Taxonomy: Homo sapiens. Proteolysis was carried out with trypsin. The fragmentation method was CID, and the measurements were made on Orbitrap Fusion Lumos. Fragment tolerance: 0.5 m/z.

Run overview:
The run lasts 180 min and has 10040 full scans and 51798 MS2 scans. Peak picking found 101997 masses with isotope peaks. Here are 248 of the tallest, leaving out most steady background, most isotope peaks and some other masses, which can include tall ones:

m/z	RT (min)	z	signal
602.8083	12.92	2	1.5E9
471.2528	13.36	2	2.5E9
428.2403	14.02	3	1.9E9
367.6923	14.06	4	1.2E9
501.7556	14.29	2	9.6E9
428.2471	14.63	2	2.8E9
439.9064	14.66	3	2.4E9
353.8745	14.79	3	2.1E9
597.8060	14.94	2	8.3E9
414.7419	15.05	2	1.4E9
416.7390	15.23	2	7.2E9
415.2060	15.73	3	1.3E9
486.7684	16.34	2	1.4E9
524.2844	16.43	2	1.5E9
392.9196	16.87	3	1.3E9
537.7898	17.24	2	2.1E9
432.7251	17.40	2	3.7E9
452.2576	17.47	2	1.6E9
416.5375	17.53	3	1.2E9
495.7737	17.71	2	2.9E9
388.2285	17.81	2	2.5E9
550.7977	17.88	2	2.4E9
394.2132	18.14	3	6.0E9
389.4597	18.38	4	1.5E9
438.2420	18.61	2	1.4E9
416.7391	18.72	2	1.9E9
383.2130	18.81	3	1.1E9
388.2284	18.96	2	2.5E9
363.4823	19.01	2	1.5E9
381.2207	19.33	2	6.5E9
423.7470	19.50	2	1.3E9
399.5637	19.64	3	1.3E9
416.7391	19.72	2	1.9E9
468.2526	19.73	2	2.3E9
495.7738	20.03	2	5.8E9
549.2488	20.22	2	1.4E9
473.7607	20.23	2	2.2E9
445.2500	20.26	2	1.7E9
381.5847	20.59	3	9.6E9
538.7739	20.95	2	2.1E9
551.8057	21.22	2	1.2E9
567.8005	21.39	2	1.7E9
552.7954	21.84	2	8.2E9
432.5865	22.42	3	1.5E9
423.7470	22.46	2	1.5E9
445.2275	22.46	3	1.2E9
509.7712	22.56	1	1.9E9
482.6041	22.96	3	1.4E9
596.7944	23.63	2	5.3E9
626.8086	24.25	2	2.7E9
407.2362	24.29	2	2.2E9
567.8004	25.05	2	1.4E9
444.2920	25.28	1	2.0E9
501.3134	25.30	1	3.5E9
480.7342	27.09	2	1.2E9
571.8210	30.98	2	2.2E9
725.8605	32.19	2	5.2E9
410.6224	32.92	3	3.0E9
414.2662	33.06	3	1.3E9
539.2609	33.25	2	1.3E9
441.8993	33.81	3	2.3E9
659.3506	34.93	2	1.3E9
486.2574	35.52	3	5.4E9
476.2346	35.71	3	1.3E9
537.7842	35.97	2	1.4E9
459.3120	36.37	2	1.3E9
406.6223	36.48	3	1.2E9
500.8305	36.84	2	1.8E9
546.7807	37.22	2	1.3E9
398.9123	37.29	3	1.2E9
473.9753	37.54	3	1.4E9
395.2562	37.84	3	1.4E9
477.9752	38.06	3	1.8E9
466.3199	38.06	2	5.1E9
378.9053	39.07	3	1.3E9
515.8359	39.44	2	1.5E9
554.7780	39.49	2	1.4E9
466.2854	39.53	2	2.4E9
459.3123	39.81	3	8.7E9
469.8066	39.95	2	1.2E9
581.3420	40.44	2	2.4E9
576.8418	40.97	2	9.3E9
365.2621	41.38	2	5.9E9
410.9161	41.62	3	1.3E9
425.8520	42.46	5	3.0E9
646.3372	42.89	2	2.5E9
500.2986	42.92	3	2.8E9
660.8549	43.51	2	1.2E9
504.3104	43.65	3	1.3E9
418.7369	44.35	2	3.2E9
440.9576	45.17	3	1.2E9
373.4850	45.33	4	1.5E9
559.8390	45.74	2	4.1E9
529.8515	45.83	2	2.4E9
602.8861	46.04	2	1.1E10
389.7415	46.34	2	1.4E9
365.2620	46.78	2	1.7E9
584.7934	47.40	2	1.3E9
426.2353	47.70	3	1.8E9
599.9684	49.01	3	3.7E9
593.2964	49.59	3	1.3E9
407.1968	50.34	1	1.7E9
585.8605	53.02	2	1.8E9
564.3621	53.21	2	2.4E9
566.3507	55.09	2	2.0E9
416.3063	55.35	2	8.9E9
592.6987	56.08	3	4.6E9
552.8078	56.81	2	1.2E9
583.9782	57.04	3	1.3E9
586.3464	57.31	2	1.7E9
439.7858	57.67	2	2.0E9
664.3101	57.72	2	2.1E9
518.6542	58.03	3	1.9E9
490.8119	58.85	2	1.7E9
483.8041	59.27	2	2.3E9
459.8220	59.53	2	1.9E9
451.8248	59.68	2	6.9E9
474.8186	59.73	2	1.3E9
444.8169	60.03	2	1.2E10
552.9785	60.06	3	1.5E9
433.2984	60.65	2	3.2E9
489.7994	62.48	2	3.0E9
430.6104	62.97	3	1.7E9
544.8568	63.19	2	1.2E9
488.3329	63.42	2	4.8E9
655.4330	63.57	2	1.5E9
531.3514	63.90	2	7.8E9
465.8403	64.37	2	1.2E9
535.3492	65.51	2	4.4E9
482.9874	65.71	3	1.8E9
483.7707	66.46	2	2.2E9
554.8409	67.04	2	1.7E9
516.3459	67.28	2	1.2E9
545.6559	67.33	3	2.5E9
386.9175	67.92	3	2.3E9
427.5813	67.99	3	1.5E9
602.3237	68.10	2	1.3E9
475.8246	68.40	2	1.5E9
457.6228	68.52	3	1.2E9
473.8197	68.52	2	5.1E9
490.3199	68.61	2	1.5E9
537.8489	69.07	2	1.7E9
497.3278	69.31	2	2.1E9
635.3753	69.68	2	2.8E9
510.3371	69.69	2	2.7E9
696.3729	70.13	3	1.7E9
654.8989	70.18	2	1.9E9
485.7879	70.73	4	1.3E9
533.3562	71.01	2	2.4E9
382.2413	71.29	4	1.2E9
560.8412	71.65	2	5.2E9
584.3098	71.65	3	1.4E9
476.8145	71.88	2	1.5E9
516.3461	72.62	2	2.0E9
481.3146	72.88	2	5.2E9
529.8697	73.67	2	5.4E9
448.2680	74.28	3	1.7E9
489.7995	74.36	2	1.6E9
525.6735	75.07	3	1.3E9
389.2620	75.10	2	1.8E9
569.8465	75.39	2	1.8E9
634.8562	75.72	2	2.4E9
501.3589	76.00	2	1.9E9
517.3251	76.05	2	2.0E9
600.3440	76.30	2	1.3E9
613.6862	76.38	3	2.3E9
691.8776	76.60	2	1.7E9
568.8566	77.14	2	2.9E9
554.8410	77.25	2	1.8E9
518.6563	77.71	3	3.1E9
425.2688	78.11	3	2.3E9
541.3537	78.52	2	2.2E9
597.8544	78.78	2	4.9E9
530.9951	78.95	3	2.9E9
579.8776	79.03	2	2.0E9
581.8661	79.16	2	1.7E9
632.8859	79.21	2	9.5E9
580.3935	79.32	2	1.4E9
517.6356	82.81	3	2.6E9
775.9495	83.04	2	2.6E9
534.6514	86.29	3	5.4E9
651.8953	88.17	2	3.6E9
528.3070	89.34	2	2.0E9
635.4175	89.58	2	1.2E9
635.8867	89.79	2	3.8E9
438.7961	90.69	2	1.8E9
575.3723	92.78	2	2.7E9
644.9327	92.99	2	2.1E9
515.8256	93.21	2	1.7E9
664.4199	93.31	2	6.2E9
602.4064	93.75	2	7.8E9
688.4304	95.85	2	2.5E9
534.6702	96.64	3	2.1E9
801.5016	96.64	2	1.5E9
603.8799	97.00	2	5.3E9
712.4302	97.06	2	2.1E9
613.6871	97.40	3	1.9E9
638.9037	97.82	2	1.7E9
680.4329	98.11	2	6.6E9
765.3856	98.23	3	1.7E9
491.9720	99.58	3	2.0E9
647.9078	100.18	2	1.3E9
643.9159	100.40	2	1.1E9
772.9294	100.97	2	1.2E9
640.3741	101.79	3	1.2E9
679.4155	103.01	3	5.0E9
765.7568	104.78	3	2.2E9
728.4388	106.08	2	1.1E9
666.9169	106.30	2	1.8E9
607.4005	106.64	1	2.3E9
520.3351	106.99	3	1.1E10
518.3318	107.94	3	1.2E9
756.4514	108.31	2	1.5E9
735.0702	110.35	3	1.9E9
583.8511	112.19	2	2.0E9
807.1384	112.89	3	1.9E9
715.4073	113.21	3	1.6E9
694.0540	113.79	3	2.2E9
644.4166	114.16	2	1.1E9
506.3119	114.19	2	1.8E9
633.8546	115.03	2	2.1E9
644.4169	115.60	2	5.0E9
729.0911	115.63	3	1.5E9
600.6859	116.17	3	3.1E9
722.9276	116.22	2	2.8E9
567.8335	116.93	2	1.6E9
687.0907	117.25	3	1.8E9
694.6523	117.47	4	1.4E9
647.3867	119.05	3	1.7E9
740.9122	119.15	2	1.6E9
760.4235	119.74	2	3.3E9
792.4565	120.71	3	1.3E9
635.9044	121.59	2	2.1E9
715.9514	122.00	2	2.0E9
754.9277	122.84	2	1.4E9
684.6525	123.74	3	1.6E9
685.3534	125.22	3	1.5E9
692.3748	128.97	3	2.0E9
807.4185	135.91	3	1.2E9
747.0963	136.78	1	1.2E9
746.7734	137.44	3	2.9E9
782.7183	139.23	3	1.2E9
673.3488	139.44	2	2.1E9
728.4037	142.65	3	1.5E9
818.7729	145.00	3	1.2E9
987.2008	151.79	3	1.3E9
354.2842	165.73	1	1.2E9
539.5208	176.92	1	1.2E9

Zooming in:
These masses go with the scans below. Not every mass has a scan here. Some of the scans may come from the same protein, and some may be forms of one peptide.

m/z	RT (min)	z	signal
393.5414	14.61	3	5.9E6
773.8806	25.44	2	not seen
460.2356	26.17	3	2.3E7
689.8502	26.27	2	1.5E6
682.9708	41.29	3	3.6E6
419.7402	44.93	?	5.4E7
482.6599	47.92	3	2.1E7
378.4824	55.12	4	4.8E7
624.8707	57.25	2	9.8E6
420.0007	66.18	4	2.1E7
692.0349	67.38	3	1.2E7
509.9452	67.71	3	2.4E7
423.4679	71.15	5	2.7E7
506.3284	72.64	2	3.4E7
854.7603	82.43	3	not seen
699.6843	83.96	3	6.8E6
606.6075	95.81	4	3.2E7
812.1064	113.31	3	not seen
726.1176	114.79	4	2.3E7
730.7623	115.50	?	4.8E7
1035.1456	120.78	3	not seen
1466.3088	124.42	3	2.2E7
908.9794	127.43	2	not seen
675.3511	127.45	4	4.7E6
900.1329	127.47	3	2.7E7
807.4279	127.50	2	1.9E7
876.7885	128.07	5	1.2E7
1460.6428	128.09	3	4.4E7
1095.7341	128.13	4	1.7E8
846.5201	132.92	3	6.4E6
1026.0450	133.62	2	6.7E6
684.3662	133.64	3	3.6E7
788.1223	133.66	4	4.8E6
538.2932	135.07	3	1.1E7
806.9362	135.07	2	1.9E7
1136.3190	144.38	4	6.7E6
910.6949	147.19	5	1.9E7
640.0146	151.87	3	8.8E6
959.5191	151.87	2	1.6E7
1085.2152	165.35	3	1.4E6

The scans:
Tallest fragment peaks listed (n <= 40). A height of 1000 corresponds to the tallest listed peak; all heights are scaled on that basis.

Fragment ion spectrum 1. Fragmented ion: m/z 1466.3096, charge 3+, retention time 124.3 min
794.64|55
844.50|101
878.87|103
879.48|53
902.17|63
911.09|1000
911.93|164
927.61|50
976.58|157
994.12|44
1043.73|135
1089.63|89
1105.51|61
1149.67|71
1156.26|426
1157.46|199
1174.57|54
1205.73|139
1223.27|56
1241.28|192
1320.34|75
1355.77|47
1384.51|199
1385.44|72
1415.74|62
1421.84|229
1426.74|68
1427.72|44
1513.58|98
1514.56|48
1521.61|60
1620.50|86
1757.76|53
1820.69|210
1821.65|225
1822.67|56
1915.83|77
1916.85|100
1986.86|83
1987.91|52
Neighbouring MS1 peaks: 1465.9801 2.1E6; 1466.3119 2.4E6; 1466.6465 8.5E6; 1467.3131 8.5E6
Suggested sequence: [+229.1629]-LGLGIDEDDPTADDTSAAVTEEMPPLEGDDDTSRM[+15.9949]EEVD isolated at M+1
Est. probability: 40%
Protein: Heat shock protein HSP 90-alpha (HSP90AA1, P07900), if the peptide is right
Peak labels: 879.48 is b15^2, 911.09 is y16^2, 927.61 is b7, 976.58 is y17^2, 1043.73 is b19^2, 1105.51 is y19^2, 1149.67 is b21-H2O^2, 1156.26 is y20^2, 1205.73 is y21^2, 1223.27 is b22^2, 1241.28 is y22^2, 1320.34 is y24^2, 1355.77 is b11, 1384.51 is y12, 1385.44 is y12+i, 1426.74 is b12, 1427.72 is b12+i, 1513.58 is y13, 1514.56 is y13+i, 1521.61 is y28^2, 1620.50 is y30^2, 1757.76 is b15, 1820.69 is y16, 1821.65 is y16+i, 1915.83 is b17, 1916.85 is b17+i, 1986.86 is b18, 1987.91 is b18+i

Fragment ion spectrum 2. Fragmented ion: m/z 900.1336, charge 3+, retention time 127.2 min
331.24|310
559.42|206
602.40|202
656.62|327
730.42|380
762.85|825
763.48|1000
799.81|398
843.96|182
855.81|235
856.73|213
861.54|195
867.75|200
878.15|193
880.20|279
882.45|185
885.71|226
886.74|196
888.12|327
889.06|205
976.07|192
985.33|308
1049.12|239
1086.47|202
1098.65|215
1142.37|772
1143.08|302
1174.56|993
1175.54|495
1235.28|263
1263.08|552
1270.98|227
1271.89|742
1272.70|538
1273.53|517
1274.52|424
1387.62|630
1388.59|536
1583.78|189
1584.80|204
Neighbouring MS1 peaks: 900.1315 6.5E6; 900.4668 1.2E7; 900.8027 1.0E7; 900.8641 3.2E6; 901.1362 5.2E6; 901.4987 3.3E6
Suggested sequence: [+229.1629]-WWQSQNDVNPVSLQLDLDRR
Est. probability: 99%
Protein: Laminin subunit beta-3 (LAMB3, Q13751)
Peak labels: 331.24 is y2, 559.42 is y4, 602.40 is b2, 656.62 is y11^2, 730.42 is b3, 762.85 is y13^2, 976.07 is y17-H2O^2, 985.33 is y17^2, 1049.12 is y18^2, 1098.65 is y9-NH3, 1142.37 is y19^2, 1174.56 is b7, 1175.54 is b7+i, 1263.08 is b19^2, 1387.62 is b9, 1388.59 is b9+i, 1583.78 is b11, 1584.80 is b11+i

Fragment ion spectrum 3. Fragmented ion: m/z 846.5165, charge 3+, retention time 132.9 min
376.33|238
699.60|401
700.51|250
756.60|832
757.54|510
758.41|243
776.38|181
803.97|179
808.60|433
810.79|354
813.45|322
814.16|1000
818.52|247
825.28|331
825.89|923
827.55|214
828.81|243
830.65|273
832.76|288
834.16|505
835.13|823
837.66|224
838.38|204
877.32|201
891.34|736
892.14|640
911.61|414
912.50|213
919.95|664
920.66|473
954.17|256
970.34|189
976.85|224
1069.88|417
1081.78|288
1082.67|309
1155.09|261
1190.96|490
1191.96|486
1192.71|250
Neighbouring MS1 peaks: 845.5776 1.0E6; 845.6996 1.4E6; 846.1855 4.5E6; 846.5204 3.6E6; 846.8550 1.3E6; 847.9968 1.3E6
Suggested sequence: [+229.1629]-GIWIPDGEN[+0.9840]VK[+229.1629]IPVAIK[+229.1629]
Est. probability: 40%
Protein: Receptor tyrosine-protein kinase erbB-2 (ERBB2, P04626), if the peptide is right
Peak labels: 376.33 is y1, 699.60 is b4, 756.60 is y5, 757.54 is y5+i, 814.16 is y11^2, 835.13 is b11^2, 891.34 is b12^2, 911.61 is b6, 912.50 is b6+i, 919.95 is y13^2, 976.85 is y14^2, 1069.88 is y15^2, 1081.78 is b16^2

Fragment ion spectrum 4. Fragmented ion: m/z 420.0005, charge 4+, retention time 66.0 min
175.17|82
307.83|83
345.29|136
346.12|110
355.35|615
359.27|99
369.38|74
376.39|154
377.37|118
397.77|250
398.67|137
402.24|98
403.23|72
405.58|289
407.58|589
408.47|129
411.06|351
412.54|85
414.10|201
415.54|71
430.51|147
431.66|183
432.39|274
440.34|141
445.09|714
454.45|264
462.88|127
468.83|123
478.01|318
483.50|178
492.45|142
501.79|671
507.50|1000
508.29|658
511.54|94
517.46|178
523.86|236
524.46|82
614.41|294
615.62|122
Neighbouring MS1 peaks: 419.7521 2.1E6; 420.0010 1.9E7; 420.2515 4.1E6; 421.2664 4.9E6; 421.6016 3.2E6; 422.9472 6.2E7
Suggested sequence: unknown

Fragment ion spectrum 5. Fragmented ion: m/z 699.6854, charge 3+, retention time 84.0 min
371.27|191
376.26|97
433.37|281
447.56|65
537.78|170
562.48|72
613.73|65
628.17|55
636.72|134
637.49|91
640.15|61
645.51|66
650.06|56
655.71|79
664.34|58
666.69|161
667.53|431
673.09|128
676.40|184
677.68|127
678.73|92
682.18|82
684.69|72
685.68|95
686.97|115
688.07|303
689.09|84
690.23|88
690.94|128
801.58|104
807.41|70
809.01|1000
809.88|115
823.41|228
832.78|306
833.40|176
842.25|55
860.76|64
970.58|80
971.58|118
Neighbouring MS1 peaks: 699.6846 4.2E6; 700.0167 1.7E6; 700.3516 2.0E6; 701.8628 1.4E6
Suggested sequence: [+229.1629]-SEEIIDGTSEMNEGK[+229.1629]
Est. probability: 90%
Protein: Sp110 nuclear body protein (SP110, Q9HB58)
Peak labels: 376.26 is y1, 433.37 is y2, 537.78 is b8^2, 562.48 is y3, 676.40 is y4, 801.58 is b5, 807.41 is y5, 832.78 is b13^2

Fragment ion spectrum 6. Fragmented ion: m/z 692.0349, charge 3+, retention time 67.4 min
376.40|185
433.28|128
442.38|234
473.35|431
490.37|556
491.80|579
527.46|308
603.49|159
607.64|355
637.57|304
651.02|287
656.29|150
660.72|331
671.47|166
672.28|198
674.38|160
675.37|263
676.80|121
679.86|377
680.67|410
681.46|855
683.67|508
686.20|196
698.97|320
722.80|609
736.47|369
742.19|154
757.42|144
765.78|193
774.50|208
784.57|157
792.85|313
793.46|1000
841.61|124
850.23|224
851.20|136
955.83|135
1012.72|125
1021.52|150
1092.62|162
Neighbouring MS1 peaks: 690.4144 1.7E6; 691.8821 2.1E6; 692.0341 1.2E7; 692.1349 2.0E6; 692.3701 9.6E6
Suggested sequence: [+229.1629]-MGQHSLVAC[+57.0215]SGNLNK[+229.1629]
Est. probability: 99%
Protein: Poly [ADP-ribose] polymerase 2 (PARP2, Q9UGN5)
Peak labels: 376.40 is y1, 442.38 is b6^2, 490.37 is y2, 491.80 is b7^2, 527.46 is b8^2, 603.49 is y3, 607.64 is b9^2, 651.02 is b10^2, 686.20 is prec-H2O^3, 736.47 is b12^2, 757.42 is y5-NH3, 774.50 is y5, 792.85 is b13^2, 850.23 is b14^2, 1021.52 is y7, 1092.62 is y8

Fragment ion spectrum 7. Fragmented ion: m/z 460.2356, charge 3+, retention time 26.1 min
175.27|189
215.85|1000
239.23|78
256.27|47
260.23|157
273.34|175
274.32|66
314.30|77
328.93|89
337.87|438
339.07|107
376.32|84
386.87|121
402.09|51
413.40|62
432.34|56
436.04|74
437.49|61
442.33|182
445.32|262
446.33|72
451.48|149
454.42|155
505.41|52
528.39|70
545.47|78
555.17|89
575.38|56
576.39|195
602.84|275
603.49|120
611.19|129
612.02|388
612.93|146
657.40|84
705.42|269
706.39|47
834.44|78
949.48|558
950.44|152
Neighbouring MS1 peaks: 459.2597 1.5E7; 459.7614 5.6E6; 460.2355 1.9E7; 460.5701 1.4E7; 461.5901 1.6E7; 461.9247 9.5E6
Suggested sequence: [+229.1629]-SQMEEDVRR
Est. probability: 99%
Protein: Laminin subunit beta-3 (LAMB3, Q13751)
Peak labels: 175.27 is y1, 215.85 is y3^2, 273.34 is y4^2, 314.30 is y2-NH3, 328.93 is y5-H2O^2, 337.87 is y5^2, 413.40 is y3-NH3, 445.32 is b2, 446.33 is b2+i, 454.42 is prec-H2O^3, 528.39 is y4-NH3, 545.47 is y4, 576.39 is b3, 602.84 is b8^2, 657.40 is y5-NH3, 705.42 is b4, 706.39 is b4+i, 834.44 is b5, 949.48 is b6, 950.44 is b6+i

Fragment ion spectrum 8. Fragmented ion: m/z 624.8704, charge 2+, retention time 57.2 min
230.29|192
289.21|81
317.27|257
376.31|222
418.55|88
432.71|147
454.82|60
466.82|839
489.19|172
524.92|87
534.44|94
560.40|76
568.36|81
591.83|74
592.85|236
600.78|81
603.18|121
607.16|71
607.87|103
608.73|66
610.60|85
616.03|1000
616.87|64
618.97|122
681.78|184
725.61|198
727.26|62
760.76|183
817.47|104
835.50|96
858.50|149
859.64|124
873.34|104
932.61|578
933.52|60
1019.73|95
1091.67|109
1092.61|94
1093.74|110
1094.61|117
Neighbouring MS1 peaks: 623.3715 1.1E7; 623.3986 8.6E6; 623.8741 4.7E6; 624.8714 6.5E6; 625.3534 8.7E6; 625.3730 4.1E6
Suggested sequence: [+229.1629]-SPPGFSAK[+229.1629]
Est. probability: 95%
Protein: Protein Wiz (WIZ, O95785)
Peak labels: 289.21 is a1, 317.27 is b1, 376.31 is y1, 418.55 is y6^2, 466.82 is y7^2, 534.44 is y3, 568.36 is b4, 616.03 is prec-H2O^2, 835.50 is y6, 932.61 is y7, 933.52 is y7+i

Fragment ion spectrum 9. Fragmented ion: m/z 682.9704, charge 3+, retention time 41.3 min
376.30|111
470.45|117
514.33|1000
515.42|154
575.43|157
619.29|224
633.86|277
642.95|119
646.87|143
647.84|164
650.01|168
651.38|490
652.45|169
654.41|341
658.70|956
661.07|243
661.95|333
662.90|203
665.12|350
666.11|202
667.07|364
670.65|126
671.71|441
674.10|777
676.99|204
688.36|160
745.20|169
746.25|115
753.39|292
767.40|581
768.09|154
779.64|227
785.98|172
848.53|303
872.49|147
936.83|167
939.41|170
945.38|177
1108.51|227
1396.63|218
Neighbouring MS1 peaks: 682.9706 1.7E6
Suggested sequence: [+229.1629]-SEELC[+57.0215]MEC[+57.0215]QHPNQR
Est. probability: 99%
Protein: Tumor necrosis factor alpha-induced protein 3 (TNFAIP3, P21580)
Peak labels: 470.45 is y7^2, 514.33 is y4, 515.42 is y4+i, 575.43 is b3, 651.38 is y5, 652.45 is y5+i, 676.99 is prec-H2O^3, 688.36 is b4, 767.40 is b10^2, 848.53 is b5, 936.83 is b13^2, 939.41 is y7, 1108.51 is b7, 1396.63 is b9

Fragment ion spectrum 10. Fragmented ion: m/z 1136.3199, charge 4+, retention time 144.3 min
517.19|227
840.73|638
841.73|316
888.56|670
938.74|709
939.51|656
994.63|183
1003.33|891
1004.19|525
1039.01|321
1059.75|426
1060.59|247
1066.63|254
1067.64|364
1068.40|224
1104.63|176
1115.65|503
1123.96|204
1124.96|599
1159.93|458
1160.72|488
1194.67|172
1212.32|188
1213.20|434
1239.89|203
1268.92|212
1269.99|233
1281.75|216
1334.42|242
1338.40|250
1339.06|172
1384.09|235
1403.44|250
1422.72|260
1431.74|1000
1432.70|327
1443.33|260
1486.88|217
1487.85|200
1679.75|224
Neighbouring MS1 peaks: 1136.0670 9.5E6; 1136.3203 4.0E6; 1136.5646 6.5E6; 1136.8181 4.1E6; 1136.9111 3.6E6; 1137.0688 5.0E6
Suggested sequence: [+229.1629]-VSTPPELLQEDQLGEDELAELETPMEAAELDEQREK[+229.1629] isolated at M+2
Est. probability: 75%
Next best: [+229.1629]-VSTPPELLQEDQLGEDELAELETPMEAAELDEQ[+0.9840]REK[+229.1629] isolated at M+1 [10%]
Protein: Neurobeachin-like protein 2 (NBEAL2, Q6ZNJ1)
Peak labels, assuming the first: 517.19 is b3 or y6^2, 840.73 is b13^2 or b6, 938.74 is y14^2, 1003.33 is y15^2, 1059.75 is y16^2, 1066.63 is b8, 1123.96 is y17^2, 1159.93 is y18^2, 1194.67 is b9, 1212.32 is b20^2, 1268.92 is b21^2, 1338.40 is y21^2, 1384.09 is b23^2, 1679.75 is b13

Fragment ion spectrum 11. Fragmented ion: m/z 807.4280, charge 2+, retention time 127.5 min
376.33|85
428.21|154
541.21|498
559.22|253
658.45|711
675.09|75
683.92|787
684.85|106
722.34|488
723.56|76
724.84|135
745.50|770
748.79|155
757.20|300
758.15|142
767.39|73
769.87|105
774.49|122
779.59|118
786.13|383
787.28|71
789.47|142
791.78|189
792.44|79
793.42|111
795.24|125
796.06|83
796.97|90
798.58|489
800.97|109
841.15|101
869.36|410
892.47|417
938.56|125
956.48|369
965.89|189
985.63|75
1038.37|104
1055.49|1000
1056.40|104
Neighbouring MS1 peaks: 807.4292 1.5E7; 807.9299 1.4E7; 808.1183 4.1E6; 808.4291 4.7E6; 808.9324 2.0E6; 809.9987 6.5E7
Suggested sequence: no peptide assigned

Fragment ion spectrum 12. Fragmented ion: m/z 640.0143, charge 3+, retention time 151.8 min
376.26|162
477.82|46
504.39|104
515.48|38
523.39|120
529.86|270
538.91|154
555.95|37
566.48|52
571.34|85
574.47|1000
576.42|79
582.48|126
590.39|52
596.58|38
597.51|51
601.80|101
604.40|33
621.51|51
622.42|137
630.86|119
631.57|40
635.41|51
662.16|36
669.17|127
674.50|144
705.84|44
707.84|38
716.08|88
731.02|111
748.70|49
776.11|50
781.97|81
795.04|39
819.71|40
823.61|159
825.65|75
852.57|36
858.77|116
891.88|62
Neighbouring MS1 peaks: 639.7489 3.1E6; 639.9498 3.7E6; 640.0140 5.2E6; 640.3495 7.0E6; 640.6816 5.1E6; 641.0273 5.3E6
Suggested sequence: [+42.0106]-MVGQLSEGAIAAIMQK[+229.1629]
Est. probability: 99%
Protein: Replication protein A 70 kDa DNA-binding subunit (RPA1, P27694)
Peak labels: 376.26 is y1, 504.39 is y2, 566.48 is y9^2, 571.34 is b5, 630.86 is y10^2, 635.41 is y3, 674.50 is y11^2, 707.84 is b14^2, 731.02 is y12^2, 795.04 is y13^2, 819.71 is y5, 823.61 is y14^2

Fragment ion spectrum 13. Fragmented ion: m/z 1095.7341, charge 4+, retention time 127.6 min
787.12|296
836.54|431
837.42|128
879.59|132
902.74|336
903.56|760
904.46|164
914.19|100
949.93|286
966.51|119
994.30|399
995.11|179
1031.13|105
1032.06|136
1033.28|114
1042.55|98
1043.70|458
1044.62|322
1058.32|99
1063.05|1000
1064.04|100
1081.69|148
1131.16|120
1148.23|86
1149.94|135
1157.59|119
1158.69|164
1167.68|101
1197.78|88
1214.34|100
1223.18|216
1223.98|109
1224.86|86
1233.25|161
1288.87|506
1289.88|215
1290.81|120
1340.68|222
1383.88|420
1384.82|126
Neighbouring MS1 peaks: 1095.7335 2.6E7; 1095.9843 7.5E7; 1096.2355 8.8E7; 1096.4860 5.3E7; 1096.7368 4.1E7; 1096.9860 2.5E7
Suggested sequence: [+229.1629]-LGLGIDEDDPTADDTSAAVTEEMPPLEGDDDTSRMEEVD
Est. probability: 60%
Protein: Heat shock protein HSP 90-alpha (HSP90AA1, P07900), if the peptide is right
Peak labels: 966.51 is y8, 1042.55 is b8, 1043.70 is b19^2, 1148.23 is y20^2, 1157.59 is b9, 1158.69 is b21^2, 1197.78 is y21^2, 1223.18 is b22^2, 1233.25 is y22^2, 1288.87 is b23^2

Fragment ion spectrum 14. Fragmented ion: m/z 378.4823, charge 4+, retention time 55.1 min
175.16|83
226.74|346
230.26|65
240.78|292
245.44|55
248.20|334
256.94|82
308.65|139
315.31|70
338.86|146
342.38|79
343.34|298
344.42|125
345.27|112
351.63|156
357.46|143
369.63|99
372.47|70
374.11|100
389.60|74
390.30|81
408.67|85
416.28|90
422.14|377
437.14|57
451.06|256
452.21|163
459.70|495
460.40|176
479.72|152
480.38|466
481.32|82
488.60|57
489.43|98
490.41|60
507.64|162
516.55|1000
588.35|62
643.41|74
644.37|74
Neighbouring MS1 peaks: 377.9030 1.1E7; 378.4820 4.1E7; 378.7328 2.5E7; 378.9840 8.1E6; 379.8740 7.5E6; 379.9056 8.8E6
Suggested sequence: [+229.1629]-IHEQEK[+229.1629]IR
Est. probability: 70%
Protein: Golgin subfamily A member 6-like protein 1 (GOLGA6L1, Q8N7Z2) (or a close relative), if the peptide is right
Peak labels: 175.16 is y1, 240.78 is b2^2, 315.31 is a1, 343.34 is b1, 369.63 is b4^2, 374.11 is prec-H2O^4, 480.38 is b2, 481.32 is b2+i, 516.55 is y6^2

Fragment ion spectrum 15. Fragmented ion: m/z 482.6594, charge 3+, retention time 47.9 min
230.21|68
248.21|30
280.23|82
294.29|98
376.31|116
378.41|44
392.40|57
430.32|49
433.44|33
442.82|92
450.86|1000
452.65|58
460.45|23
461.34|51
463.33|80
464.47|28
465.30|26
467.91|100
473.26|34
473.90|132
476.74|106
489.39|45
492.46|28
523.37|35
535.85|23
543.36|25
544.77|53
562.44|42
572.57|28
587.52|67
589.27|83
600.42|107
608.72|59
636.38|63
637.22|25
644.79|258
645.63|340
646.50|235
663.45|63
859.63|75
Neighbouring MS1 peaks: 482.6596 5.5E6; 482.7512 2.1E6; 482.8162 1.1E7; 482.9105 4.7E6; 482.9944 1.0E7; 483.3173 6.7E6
Suggested sequence: [+229.1629]-K[+229.1629]PVTVSK[+229.1629]
Est. probability: 99%
Protein: CTTNBP2 N-terminal-like protein (CTTNBP2NL, Q9P2B4)
Peak labels: 294.29 is b1^2, 376.31 is y1, 392.40 is b3^2, 430.32 is y6^2, 442.82 is b4^2, 463.33 is y2, 464.47 is y2+i, 476.74 is prec-H2O^3, 492.46 is b5^2, 535.85 is b6^2, 562.44 is y3, 587.52 is b1, 663.45 is y4, 859.63 is y6

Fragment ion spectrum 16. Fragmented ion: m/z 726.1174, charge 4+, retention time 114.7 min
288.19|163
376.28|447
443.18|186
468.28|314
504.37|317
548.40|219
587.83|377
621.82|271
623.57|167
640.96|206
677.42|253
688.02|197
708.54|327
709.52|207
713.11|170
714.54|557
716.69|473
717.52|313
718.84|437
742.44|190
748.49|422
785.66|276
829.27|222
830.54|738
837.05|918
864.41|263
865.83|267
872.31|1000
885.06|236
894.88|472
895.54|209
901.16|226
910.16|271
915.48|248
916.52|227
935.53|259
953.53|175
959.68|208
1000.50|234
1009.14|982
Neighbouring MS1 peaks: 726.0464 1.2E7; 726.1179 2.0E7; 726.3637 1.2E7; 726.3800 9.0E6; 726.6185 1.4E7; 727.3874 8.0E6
Suggested sequence: [+229.1629]-EEITK[+229.1629]DAEGLDEIDHAEMELR
Est. probability: 99%
Protein: Plasma membrane calcium-transporting ATPase 4 (ATP2B4, P23634)
Peak labels: 288.19 is y2, 443.18 is y7^2, 548.40 is y4, 587.83 is b6^2, 621.82 is y10^2, 623.57 is b7^2, 677.42 is y5, 688.02 is b8^2, 716.69 is b9^2, 718.84 is b15^3, 748.49 is y6, 785.66 is b17^3, 829.27 is y14^2 or b18^3, 830.54 is b11^2, 864.41 is y15^2, 872.31 is b19^3, 894.88 is b12^2, 910.16 is b20^3, 1000.50 is y8, 1009.14 is b14^2

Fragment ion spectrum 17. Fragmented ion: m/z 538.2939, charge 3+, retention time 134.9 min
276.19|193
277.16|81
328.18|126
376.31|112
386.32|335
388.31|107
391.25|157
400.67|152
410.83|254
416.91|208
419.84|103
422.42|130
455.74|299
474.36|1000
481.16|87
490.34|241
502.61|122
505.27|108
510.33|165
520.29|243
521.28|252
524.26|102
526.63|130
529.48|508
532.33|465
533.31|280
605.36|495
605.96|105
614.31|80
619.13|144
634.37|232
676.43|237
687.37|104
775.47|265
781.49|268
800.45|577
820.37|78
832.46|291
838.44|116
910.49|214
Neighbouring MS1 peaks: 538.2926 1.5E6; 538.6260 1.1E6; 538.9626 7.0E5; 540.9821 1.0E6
Suggested sequence: [+229.1629]-IFDAVGFTFPNR
Est. probability: 99%
Protein: Neurochondrin (NCDN, Q9UBB6)
Peak labels: 386.32 is y3, 391.25 is y6^2, 416.91 is b6^2, 419.84 is y7^2, 490.34 is b2, 532.33 is prec-H2O^3, 533.31 is y4, 605.36 is b3, 614.31 is b9^2, 634.37 is y5, 676.43 is b4, 775.47 is b5, 781.49 is y6, 820.37 is y7-H2O, 832.46 is b6, 838.44 is y7

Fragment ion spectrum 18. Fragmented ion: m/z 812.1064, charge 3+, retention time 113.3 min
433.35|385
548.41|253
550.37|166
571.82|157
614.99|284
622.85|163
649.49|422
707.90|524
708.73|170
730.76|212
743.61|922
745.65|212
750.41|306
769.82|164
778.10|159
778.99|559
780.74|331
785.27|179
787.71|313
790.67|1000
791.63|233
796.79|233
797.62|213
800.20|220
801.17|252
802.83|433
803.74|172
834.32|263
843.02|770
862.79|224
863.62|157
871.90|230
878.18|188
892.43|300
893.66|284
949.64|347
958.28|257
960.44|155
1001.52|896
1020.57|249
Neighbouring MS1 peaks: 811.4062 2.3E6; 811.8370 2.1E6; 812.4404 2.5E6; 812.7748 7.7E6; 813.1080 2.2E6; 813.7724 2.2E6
Suggested sequence: [+229.1629]-RSALQSINEWAAQTTDGK[+229.1629]
Est. probability: 99%
Protein: Serpin H1 (SERPINH1, P50454)
Peak labels: 433.35 is y2, 548.41 is y3, 550.37 is b8^2, 614.99 is b9^2, 649.49 is y4, 707.90 is b10^2, 743.61 is b11^2, 750.41 is y5, 778.99 is b12^2, 843.02 is b13^2, 949.64 is y7, 1001.52 is b16^2, 1020.57 is y8

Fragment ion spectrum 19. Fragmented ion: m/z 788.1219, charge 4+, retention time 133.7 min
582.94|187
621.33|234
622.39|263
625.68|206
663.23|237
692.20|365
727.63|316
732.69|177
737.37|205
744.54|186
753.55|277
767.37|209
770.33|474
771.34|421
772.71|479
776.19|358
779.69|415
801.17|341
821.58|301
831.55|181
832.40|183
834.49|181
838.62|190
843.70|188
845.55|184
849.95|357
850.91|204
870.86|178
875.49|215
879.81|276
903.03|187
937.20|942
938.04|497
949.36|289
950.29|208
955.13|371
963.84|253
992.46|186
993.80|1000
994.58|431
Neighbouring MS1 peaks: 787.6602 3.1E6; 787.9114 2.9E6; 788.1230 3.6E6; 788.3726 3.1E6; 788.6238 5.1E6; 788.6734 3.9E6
Suggested sequence: [+229.1629]-VTAEDFVHDVEQSADISQNDVEETSR
Est. probability: 90%
Protein: Zinc finger protein 462 (ZNF462, Q96JM2)
Peak labels: 582.94 is y10^2, 621.33 is y5, 622.39 is b9^2, 732.69 is y13^2, 753.55 is y20^3, 776.19 is y14^2, 879.81 is b14^2, 937.20 is b15^2, 949.36 is y8, 950.29 is y8+i, 993.80 is b16^2

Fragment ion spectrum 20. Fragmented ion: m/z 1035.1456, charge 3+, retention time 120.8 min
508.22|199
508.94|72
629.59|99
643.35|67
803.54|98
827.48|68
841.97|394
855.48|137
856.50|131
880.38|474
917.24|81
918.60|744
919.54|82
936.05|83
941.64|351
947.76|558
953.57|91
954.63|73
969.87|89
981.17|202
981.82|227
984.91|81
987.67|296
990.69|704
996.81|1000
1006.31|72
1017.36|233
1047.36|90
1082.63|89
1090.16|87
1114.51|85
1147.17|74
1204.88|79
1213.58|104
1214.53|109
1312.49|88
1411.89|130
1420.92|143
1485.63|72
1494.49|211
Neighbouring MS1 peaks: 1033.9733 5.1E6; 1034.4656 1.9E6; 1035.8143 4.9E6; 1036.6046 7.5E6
Suggested sequence: [+229.1629]-EREQQDLEFAK[+229.1629]EMAEDDDDSFP isolated at M+1
Est. probability: 99%
Protein: 26S proteasome non-ATPase regulatory subunit 3 (PSMD3, O43242)
Peak labels: 508.22 is b6^2, 629.59 is b8^2, 803.54 is b16^3, 841.97 is b17^3, 880.38 is b18^3, 917.24 is b11^2, 918.60 is b19^3, 947.76 is b20^3, 981.82 is b12^2, 996.81 is b21^3, 1047.36 is b13^2, 1082.63 is b14^2, 1147.17 is b15^2, 1204.88 is b16^2, 1411.89 is b20-H2O^2, 1420.92 is b20^2, 1494.49 is b21^2

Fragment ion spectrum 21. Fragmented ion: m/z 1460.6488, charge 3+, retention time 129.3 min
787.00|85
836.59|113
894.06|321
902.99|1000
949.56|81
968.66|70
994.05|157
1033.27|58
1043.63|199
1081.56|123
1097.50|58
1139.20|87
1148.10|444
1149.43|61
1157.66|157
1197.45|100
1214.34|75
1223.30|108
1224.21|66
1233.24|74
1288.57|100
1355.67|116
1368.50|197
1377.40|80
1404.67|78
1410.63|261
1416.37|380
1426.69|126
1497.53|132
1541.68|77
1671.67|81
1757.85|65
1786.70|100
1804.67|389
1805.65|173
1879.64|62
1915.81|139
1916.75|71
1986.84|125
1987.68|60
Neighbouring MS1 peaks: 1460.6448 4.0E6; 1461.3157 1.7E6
Suggested sequence: [+229.1629]-LGLGIDEDDPTADDTSAAVTEEMPPLEGDDDTSRMEEVD
Est. probability: 90%
Protein: Heat shock protein HSP 90-alpha (HSP90AA1, P07900)
Peak labels: 902.99 is y16^2, 968.66 is y17^2, 994.05 is b18^2, 1033.27 is y18^2, 1043.63 is b19^2, 1081.56 is y9, 1097.50 is y19^2, 1148.10 is y20^2, 1149.43 is b21-H2O^2, 1157.66 is b9, 1197.45 is y21^2, 1223.30 is b22^2, 1233.24 is y22^2, 1288.57 is b23^2, 1355.67 is b11, 1368.50 is y12, 1426.69 is b12, 1497.53 is y13, 1541.68 is b13, 1757.85 is b15, 1786.70 is y16-H2O, 1804.67 is y16, 1805.65 is y16+i, 1879.64 is b34^2, 1915.81 is b17, 1916.75 is b17+i, 1986.84 is b18, 1987.68 is b18+i

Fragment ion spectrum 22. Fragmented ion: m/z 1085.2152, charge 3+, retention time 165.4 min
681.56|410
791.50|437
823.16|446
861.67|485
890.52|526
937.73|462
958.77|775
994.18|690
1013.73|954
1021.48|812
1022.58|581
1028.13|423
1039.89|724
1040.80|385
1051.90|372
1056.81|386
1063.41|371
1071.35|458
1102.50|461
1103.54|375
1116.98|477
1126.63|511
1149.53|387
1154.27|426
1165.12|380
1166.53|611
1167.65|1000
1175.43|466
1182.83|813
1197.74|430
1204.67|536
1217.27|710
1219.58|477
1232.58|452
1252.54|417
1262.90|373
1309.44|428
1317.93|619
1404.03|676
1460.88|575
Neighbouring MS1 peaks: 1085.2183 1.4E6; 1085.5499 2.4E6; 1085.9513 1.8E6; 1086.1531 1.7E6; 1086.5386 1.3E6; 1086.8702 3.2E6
Suggested sequence: [+229.1629]-FPLMQSSELVDSVQTLDIMVEDVLC[+57.0215]R
Est. probability: 90%
Protein: Kelch-like protein 26 (KLHL26, Q53HC5)
Peak labels: 791.50 is y6, 890.52 is y7, 1021.48 is y8, 1022.58 is y8+i, 1149.53 is b8, 1182.83 is b19^2, 1204.67 is y21^2, 1232.58 is b20^2 or y10-NH3, 1404.03 is b23^2

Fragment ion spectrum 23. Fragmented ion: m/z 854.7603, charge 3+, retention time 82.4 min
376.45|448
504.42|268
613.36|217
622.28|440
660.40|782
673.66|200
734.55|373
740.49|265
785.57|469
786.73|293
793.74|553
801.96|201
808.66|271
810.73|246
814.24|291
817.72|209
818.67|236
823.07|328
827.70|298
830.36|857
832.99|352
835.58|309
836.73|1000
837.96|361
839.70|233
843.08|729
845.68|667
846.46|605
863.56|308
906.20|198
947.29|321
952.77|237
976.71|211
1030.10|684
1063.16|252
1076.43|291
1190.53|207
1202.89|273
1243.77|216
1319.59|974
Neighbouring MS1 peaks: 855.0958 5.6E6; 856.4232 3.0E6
Suggested sequence: [+229.1629]-GEQQGSMENEPVALEETQK[+229.1629]
Est. probability: 99%
Protein: Fatty acid 2-hydroxylase (FA2H, Q7L5A8)
Peak labels: 376.45 is y1, 504.42 is y2, 613.36 is y9-H2O^2, 622.28 is y9^2, 660.40 is b10^2, 734.55 is y4, 793.74 is b13^2, 808.66 is y12^2, 863.56 is y5, 906.20 is b15-H2O^2, 947.29 is b7, 976.71 is y6, 1030.10 is b17^2, 1076.43 is b8, 1190.53 is b9, 1243.77 is y9, 1319.59 is b10

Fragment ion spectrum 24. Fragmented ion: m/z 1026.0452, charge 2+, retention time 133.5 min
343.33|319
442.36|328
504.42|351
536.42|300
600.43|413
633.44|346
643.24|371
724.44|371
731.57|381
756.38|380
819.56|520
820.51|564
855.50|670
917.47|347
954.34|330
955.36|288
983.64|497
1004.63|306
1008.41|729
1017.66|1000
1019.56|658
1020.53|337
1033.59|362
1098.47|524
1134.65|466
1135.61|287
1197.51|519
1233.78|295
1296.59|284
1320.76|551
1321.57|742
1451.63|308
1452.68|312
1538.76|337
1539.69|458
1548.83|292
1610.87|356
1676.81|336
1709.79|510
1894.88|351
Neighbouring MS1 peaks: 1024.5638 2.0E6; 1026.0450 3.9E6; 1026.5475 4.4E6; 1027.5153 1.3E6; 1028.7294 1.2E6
Suggested sequence: [+229.1629]-IVASMWDSLGEEQK[+229.1629]
Est. probability: 99%
Protein: TOX high mobility group box family member 4 (TOX4, O94842) (or a close relative)
Peak labels: 343.33 is b1, 442.36 is b2, 504.42 is y2, 600.43 is b4, 633.44 is y3, 731.57 is b5, 819.56 is y5, 917.47 is b6, 1019.56 is y7, 1020.53 is y7+i, 1134.65 is y8, 1135.61 is y8+i, 1320.76 is y9, 1451.63 is y10, 1452.68 is y10+i, 1538.76 is y11

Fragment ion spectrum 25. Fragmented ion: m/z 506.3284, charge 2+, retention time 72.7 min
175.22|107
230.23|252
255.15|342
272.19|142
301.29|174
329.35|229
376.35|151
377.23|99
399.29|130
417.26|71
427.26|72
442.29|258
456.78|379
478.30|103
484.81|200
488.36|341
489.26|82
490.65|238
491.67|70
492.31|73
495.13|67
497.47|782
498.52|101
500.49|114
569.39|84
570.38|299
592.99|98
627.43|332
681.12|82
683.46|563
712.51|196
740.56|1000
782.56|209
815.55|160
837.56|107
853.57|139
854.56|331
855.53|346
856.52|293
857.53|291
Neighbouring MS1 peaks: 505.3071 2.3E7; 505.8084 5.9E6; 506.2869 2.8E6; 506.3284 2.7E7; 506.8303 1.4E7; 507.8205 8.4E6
Suggested sequence: [+229.1629]-VLQGLPR
Est. probability: 99%
Protein: Receptor tyrosine-protein kinase erbB-2 (ERBB2, P04626)
Peak labels: 175.22 is y1, 255.15 is y2-NH3, 272.19 is y2, 301.29 is a1, 329.35 is b1, 442.29 is y4 or b2, 497.47 is prec-H2O^2, 570.38 is y5 or b3, 627.43 is b4, 683.46 is y6, 712.51 is a5, 740.56 is b5, 837.56 is b6

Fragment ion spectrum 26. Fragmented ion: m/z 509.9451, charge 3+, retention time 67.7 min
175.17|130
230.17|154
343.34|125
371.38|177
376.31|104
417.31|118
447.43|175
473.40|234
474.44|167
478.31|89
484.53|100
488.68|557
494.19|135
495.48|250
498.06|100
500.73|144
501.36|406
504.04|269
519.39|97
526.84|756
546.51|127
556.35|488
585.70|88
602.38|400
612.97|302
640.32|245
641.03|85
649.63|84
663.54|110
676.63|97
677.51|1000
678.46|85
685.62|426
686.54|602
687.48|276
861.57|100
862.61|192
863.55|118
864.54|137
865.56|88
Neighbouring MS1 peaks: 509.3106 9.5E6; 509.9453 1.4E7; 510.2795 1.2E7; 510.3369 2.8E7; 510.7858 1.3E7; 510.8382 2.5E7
Suggested sequence: no peptide assigned

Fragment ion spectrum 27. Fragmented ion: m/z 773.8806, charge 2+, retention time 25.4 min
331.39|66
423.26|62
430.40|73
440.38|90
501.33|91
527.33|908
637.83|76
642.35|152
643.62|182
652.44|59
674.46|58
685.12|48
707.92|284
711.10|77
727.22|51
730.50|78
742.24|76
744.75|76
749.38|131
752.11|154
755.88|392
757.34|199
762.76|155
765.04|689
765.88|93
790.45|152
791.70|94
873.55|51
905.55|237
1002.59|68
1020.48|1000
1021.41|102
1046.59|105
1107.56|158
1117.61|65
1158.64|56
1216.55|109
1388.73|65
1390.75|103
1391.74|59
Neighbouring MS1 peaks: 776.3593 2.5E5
Suggested sequence: [+229.1629]-TVASSDDDSPPAR
Est. probability: 99%
Protein: B-cell CLL/lymphoma 9 protein (BCL9, O00512)
Peak labels: 331.39 is b1, 423.26 is y4-NH3, 430.40 is b2, 440.38 is y4, 501.33 is b3, 527.33 is y5, 642.35 is y6, 757.34 is y7, 765.04 is prec-H2O^2, 790.45 is b6, 905.55 is b7, 1002.59 is b8-H2O, 1020.48 is b8, 1021.41 is b8+i, 1046.59 is y10, 1107.56 is b9, 1117.61 is y11, 1216.55 is y12

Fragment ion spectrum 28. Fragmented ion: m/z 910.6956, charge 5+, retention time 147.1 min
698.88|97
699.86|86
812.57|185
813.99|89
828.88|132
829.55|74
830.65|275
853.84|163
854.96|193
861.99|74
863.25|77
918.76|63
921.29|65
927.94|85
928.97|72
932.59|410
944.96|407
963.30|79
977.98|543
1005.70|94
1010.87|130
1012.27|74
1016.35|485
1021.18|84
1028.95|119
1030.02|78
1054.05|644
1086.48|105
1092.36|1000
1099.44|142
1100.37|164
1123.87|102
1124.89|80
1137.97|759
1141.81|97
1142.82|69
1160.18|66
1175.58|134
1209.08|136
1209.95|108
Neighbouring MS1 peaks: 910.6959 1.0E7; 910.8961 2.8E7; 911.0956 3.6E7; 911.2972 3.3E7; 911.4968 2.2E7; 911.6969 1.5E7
Suggested sequence: [+229.1629]-EIIQDVTLHDLDVANARPQGGQDILSMMGQLMK[+229.1629]PK[+229.1629]
Est. probability: 90%
Protein: RuvB-like 1 (RUVBL1, Q9Y265)
Peak labels: 830.65 is y3, 1028.95 is b7, 1030.02 is b7+i, 1054.05 is b27^3, 1123.87 is b8-H2O, 1141.81 is b8, 1142.82 is b8+i

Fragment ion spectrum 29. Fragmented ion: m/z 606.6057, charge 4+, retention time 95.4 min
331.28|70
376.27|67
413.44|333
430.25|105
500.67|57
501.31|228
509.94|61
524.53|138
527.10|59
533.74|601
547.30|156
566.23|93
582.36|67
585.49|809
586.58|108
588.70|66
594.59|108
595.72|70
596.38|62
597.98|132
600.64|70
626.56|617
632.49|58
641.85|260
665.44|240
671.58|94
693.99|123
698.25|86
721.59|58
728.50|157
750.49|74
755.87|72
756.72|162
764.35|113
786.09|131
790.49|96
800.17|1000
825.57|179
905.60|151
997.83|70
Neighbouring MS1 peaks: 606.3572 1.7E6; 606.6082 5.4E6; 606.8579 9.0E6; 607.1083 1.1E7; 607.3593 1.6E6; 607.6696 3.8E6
Suggested sequence: [+229.1629]-DSDK[+229.1629]RPSLGLAPGGLAVVGR
Est. probability: 99%
Protein: Protein Wiz (WIZ, O95785)
Peak labels: 331.28 is y3, 413.44 is y9^2, 430.25 is y4, 501.31 is y5, 533.74 is y12^2 or b11^3, 547.30 is b3, 566.23 is b12^3, 585.49 is b13^3, 596.38 is y6-H2O, 626.56 is y17^3, 641.85 is b15^3, 671.58 is y7, 693.99 is y19^3, 728.50 is y8, 764.35 is b10^2, 800.17 is b11^2, 825.57 is y9, 905.60 is b14^2, 997.83 is b16^2

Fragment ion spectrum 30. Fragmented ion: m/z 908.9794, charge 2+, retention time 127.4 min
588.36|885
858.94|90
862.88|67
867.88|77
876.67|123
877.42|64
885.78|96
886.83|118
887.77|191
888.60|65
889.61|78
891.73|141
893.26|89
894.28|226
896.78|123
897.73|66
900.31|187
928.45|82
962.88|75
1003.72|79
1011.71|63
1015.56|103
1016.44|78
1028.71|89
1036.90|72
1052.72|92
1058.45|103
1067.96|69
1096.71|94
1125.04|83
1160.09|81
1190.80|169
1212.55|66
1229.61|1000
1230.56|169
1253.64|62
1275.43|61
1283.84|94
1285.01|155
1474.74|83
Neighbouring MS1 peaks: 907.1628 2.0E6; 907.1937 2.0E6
Suggested sequence: [+229.1629]-LNWWVSVDPTSQR
Est. probability: 90%
Protein: OTU domain-containing protein 7B (OTUD7B, Q6GQQ9)
Peak labels: 588.36 is y5, 889.61 is y8, 900.31 is prec-H2O^2, 928.45 is b5, 1015.56 is b6, 1016.44 is b6+i, 1096.71 is b7-H2O, 1212.55 is b8-NH3, 1229.61 is b8, 1230.56 is b8+i, 1474.74 is y12

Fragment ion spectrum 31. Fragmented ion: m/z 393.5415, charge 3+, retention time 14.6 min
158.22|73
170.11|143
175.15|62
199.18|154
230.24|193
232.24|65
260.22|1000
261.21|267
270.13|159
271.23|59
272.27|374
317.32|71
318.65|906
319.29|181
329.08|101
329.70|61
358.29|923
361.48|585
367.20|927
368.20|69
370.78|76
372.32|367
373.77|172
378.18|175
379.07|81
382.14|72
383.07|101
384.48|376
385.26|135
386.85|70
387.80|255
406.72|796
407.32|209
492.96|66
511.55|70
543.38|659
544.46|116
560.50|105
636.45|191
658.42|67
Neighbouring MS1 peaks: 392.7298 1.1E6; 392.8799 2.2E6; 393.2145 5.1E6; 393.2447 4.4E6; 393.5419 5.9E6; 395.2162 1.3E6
Suggested sequence: [+229.1629]-HPGDPEAAR
Est. probability: 99%
Protein: Neurotrophin receptor-interacting factor homolog (ZNF274, Q96GC6)
Peak labels: 158.22 is y1-NH3, 175.15 is y1, 272.27 is y5^2, 317.32 is y3, 318.65 is b4^2, 329.70 is y6^2, 358.29 is y7^2, 367.20 is b1 or b5^2, 387.80 is prec-H2O^3, 406.72 is y8^2, 543.38 is y5, 544.46 is y5+i, 636.45 is b4, 658.42 is y6

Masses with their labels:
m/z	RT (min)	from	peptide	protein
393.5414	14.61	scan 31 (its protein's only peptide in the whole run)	[+229.1629]-HPGDPEAAR	ZNF274 (rests on one peptide)
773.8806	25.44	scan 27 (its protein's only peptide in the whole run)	[+229.1629]-TVASSDDDSPPAR	BCL9 (rests on one peptide)
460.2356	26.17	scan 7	[+229.1629]-SQMEEDVRR	LAMB3
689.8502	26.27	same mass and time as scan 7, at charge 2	[+229.1629]-SQMEEDVRR	LAMB3
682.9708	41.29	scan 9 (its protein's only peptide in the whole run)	[+229.1629]-SEELC[+57.0215]MEC[+57.0215]QHPNQR	TNFAIP3 (rests on one peptide)
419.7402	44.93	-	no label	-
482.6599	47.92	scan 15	[+229.1629]-K[+229.1629]PVTVSK[+229.1629]	CTTNBP2NL
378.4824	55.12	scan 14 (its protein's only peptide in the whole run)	[+229.1629]-IHEQEK[+229.1629]IR (uncertain)	GOLGA6L1 (or a close relative), if the peptide is right (rests on one peptide)
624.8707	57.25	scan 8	[+229.1629]-SPPGFSAK[+229.1629]	WIZ
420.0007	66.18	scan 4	no label	-
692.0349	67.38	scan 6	[+229.1629]-MGQHSLVAC[+57.0215]SGNLNK[+229.1629]	PARP2
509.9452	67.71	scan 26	no label	-
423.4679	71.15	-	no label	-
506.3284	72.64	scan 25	[+229.1629]-VLQGLPR	ERBB2
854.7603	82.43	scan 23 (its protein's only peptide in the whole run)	[+229.1629]-GEQQGSMENEPVALEETQK[+229.1629]	FA2H (rests on one peptide)
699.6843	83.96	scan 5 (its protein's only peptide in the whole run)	[+229.1629]-SEEIIDGTSEMNEGK[+229.1629]	SP110 (rests on one peptide)
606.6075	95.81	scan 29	[+229.1629]-DSDK[+229.1629]RPSLGLAPGGLAVVGR	WIZ
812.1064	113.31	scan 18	[+229.1629]-RSALQSINEWAAQTTDGK[+229.1629]	SERPINH1
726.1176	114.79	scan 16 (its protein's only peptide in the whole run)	[+229.1629]-EEITK[+229.1629]DAEGLDEIDHAEMELR	ATP2B4 (rests on one peptide)
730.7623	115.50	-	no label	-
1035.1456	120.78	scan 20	[+229.1629]-EREQQDLEFAK[+229.1629]EMAEDDDDSFP isolated at M+1	PSMD3
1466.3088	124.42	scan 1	[+229.1629]-LGLGIDEDDPTADDTSAAVTEEMPPLEGDDDTSRM[+15.9949]EEVD isolated at M+1 (only a guess)	HSP90AA1, if the peptide is right
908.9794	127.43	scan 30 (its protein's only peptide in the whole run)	[+229.1629]-LNWWVSVDPTSQR	OTUD7B (rests on one peptide)
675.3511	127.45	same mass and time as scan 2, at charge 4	[+229.1629]-WWQSQNDVNPVSLQLDLDRR	LAMB3
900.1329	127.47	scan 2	[+229.1629]-WWQSQNDVNPVSLQLDLDRR	LAMB3
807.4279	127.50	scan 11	no label	-
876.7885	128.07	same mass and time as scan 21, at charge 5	[+229.1629]-LGLGIDEDDPTADDTSAAVTEEMPPLEGDDDTSRMEEVD	HSP90AA1
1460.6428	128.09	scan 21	[+229.1629]-LGLGIDEDDPTADDTSAAVTEEMPPLEGDDDTSRMEEVD	HSP90AA1
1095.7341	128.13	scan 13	[+229.1629]-LGLGIDEDDPTADDTSAAVTEEMPPLEGDDDTSRMEEVD (uncertain)	HSP90AA1, if the peptide is right
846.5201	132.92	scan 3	[+229.1629]-GIWIPDGEN[+0.9840]VK[+229.1629]IPVAIK[+229.1629] (only a guess)	ERBB2, if the peptide is right
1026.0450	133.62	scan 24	[+229.1629]-IVASMWDSLGEEQK[+229.1629]	TOX4 (or a close relative)
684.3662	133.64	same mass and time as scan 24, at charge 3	[+229.1629]-IVASMWDSLGEEQK[+229.1629]	TOX4 (or a close relative)
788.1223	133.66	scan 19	[+229.1629]-VTAEDFVHDVEQSADISQNDVEETSR	ZNF462
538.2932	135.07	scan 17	[+229.1629]-IFDAVGFTFPNR	NCDN
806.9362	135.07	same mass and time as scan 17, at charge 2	[+229.1629]-IFDAVGFTFPNR	NCDN
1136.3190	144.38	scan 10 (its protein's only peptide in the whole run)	[+229.1629]-VSTPPELLQEDQLGEDELAELETPMEAAELDEQREK[+229.1629] isolated at M+2 (uncertain)	NBEAL2 (rests on one peptide)
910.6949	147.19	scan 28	[+229.1629]-EIIQDVTLHDLDVANARPQGGQDILSMMGQLMK[+229.1629]PK[+229.1629]	RUVBL1
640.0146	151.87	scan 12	[+42.0106]-MVGQLSEGAIAAIMQK[+229.1629]	RPA1
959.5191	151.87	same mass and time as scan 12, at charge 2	[+42.0106]-MVGQLSEGAIAAIMQK[+229.1629]	RPA1
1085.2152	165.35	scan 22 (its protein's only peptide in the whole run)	[+229.1629]-FPLMQSSELVDSVQTLDIMVEDVLC[+57.0215]R	KLHL26 (rests on one peptide)

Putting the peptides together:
- Scans 2 and 7: 2 peptides of Laminin subunit beta-3 (LAMB3, Q13751). These scans cover residues 94-113 and 879-887 of its 1172 residues.
- Scans 8 and 29: 2 peptides of Protein Wiz (WIZ, O95785). These scans cover residues 968-975 and 1474-1493 of its 1651 residues.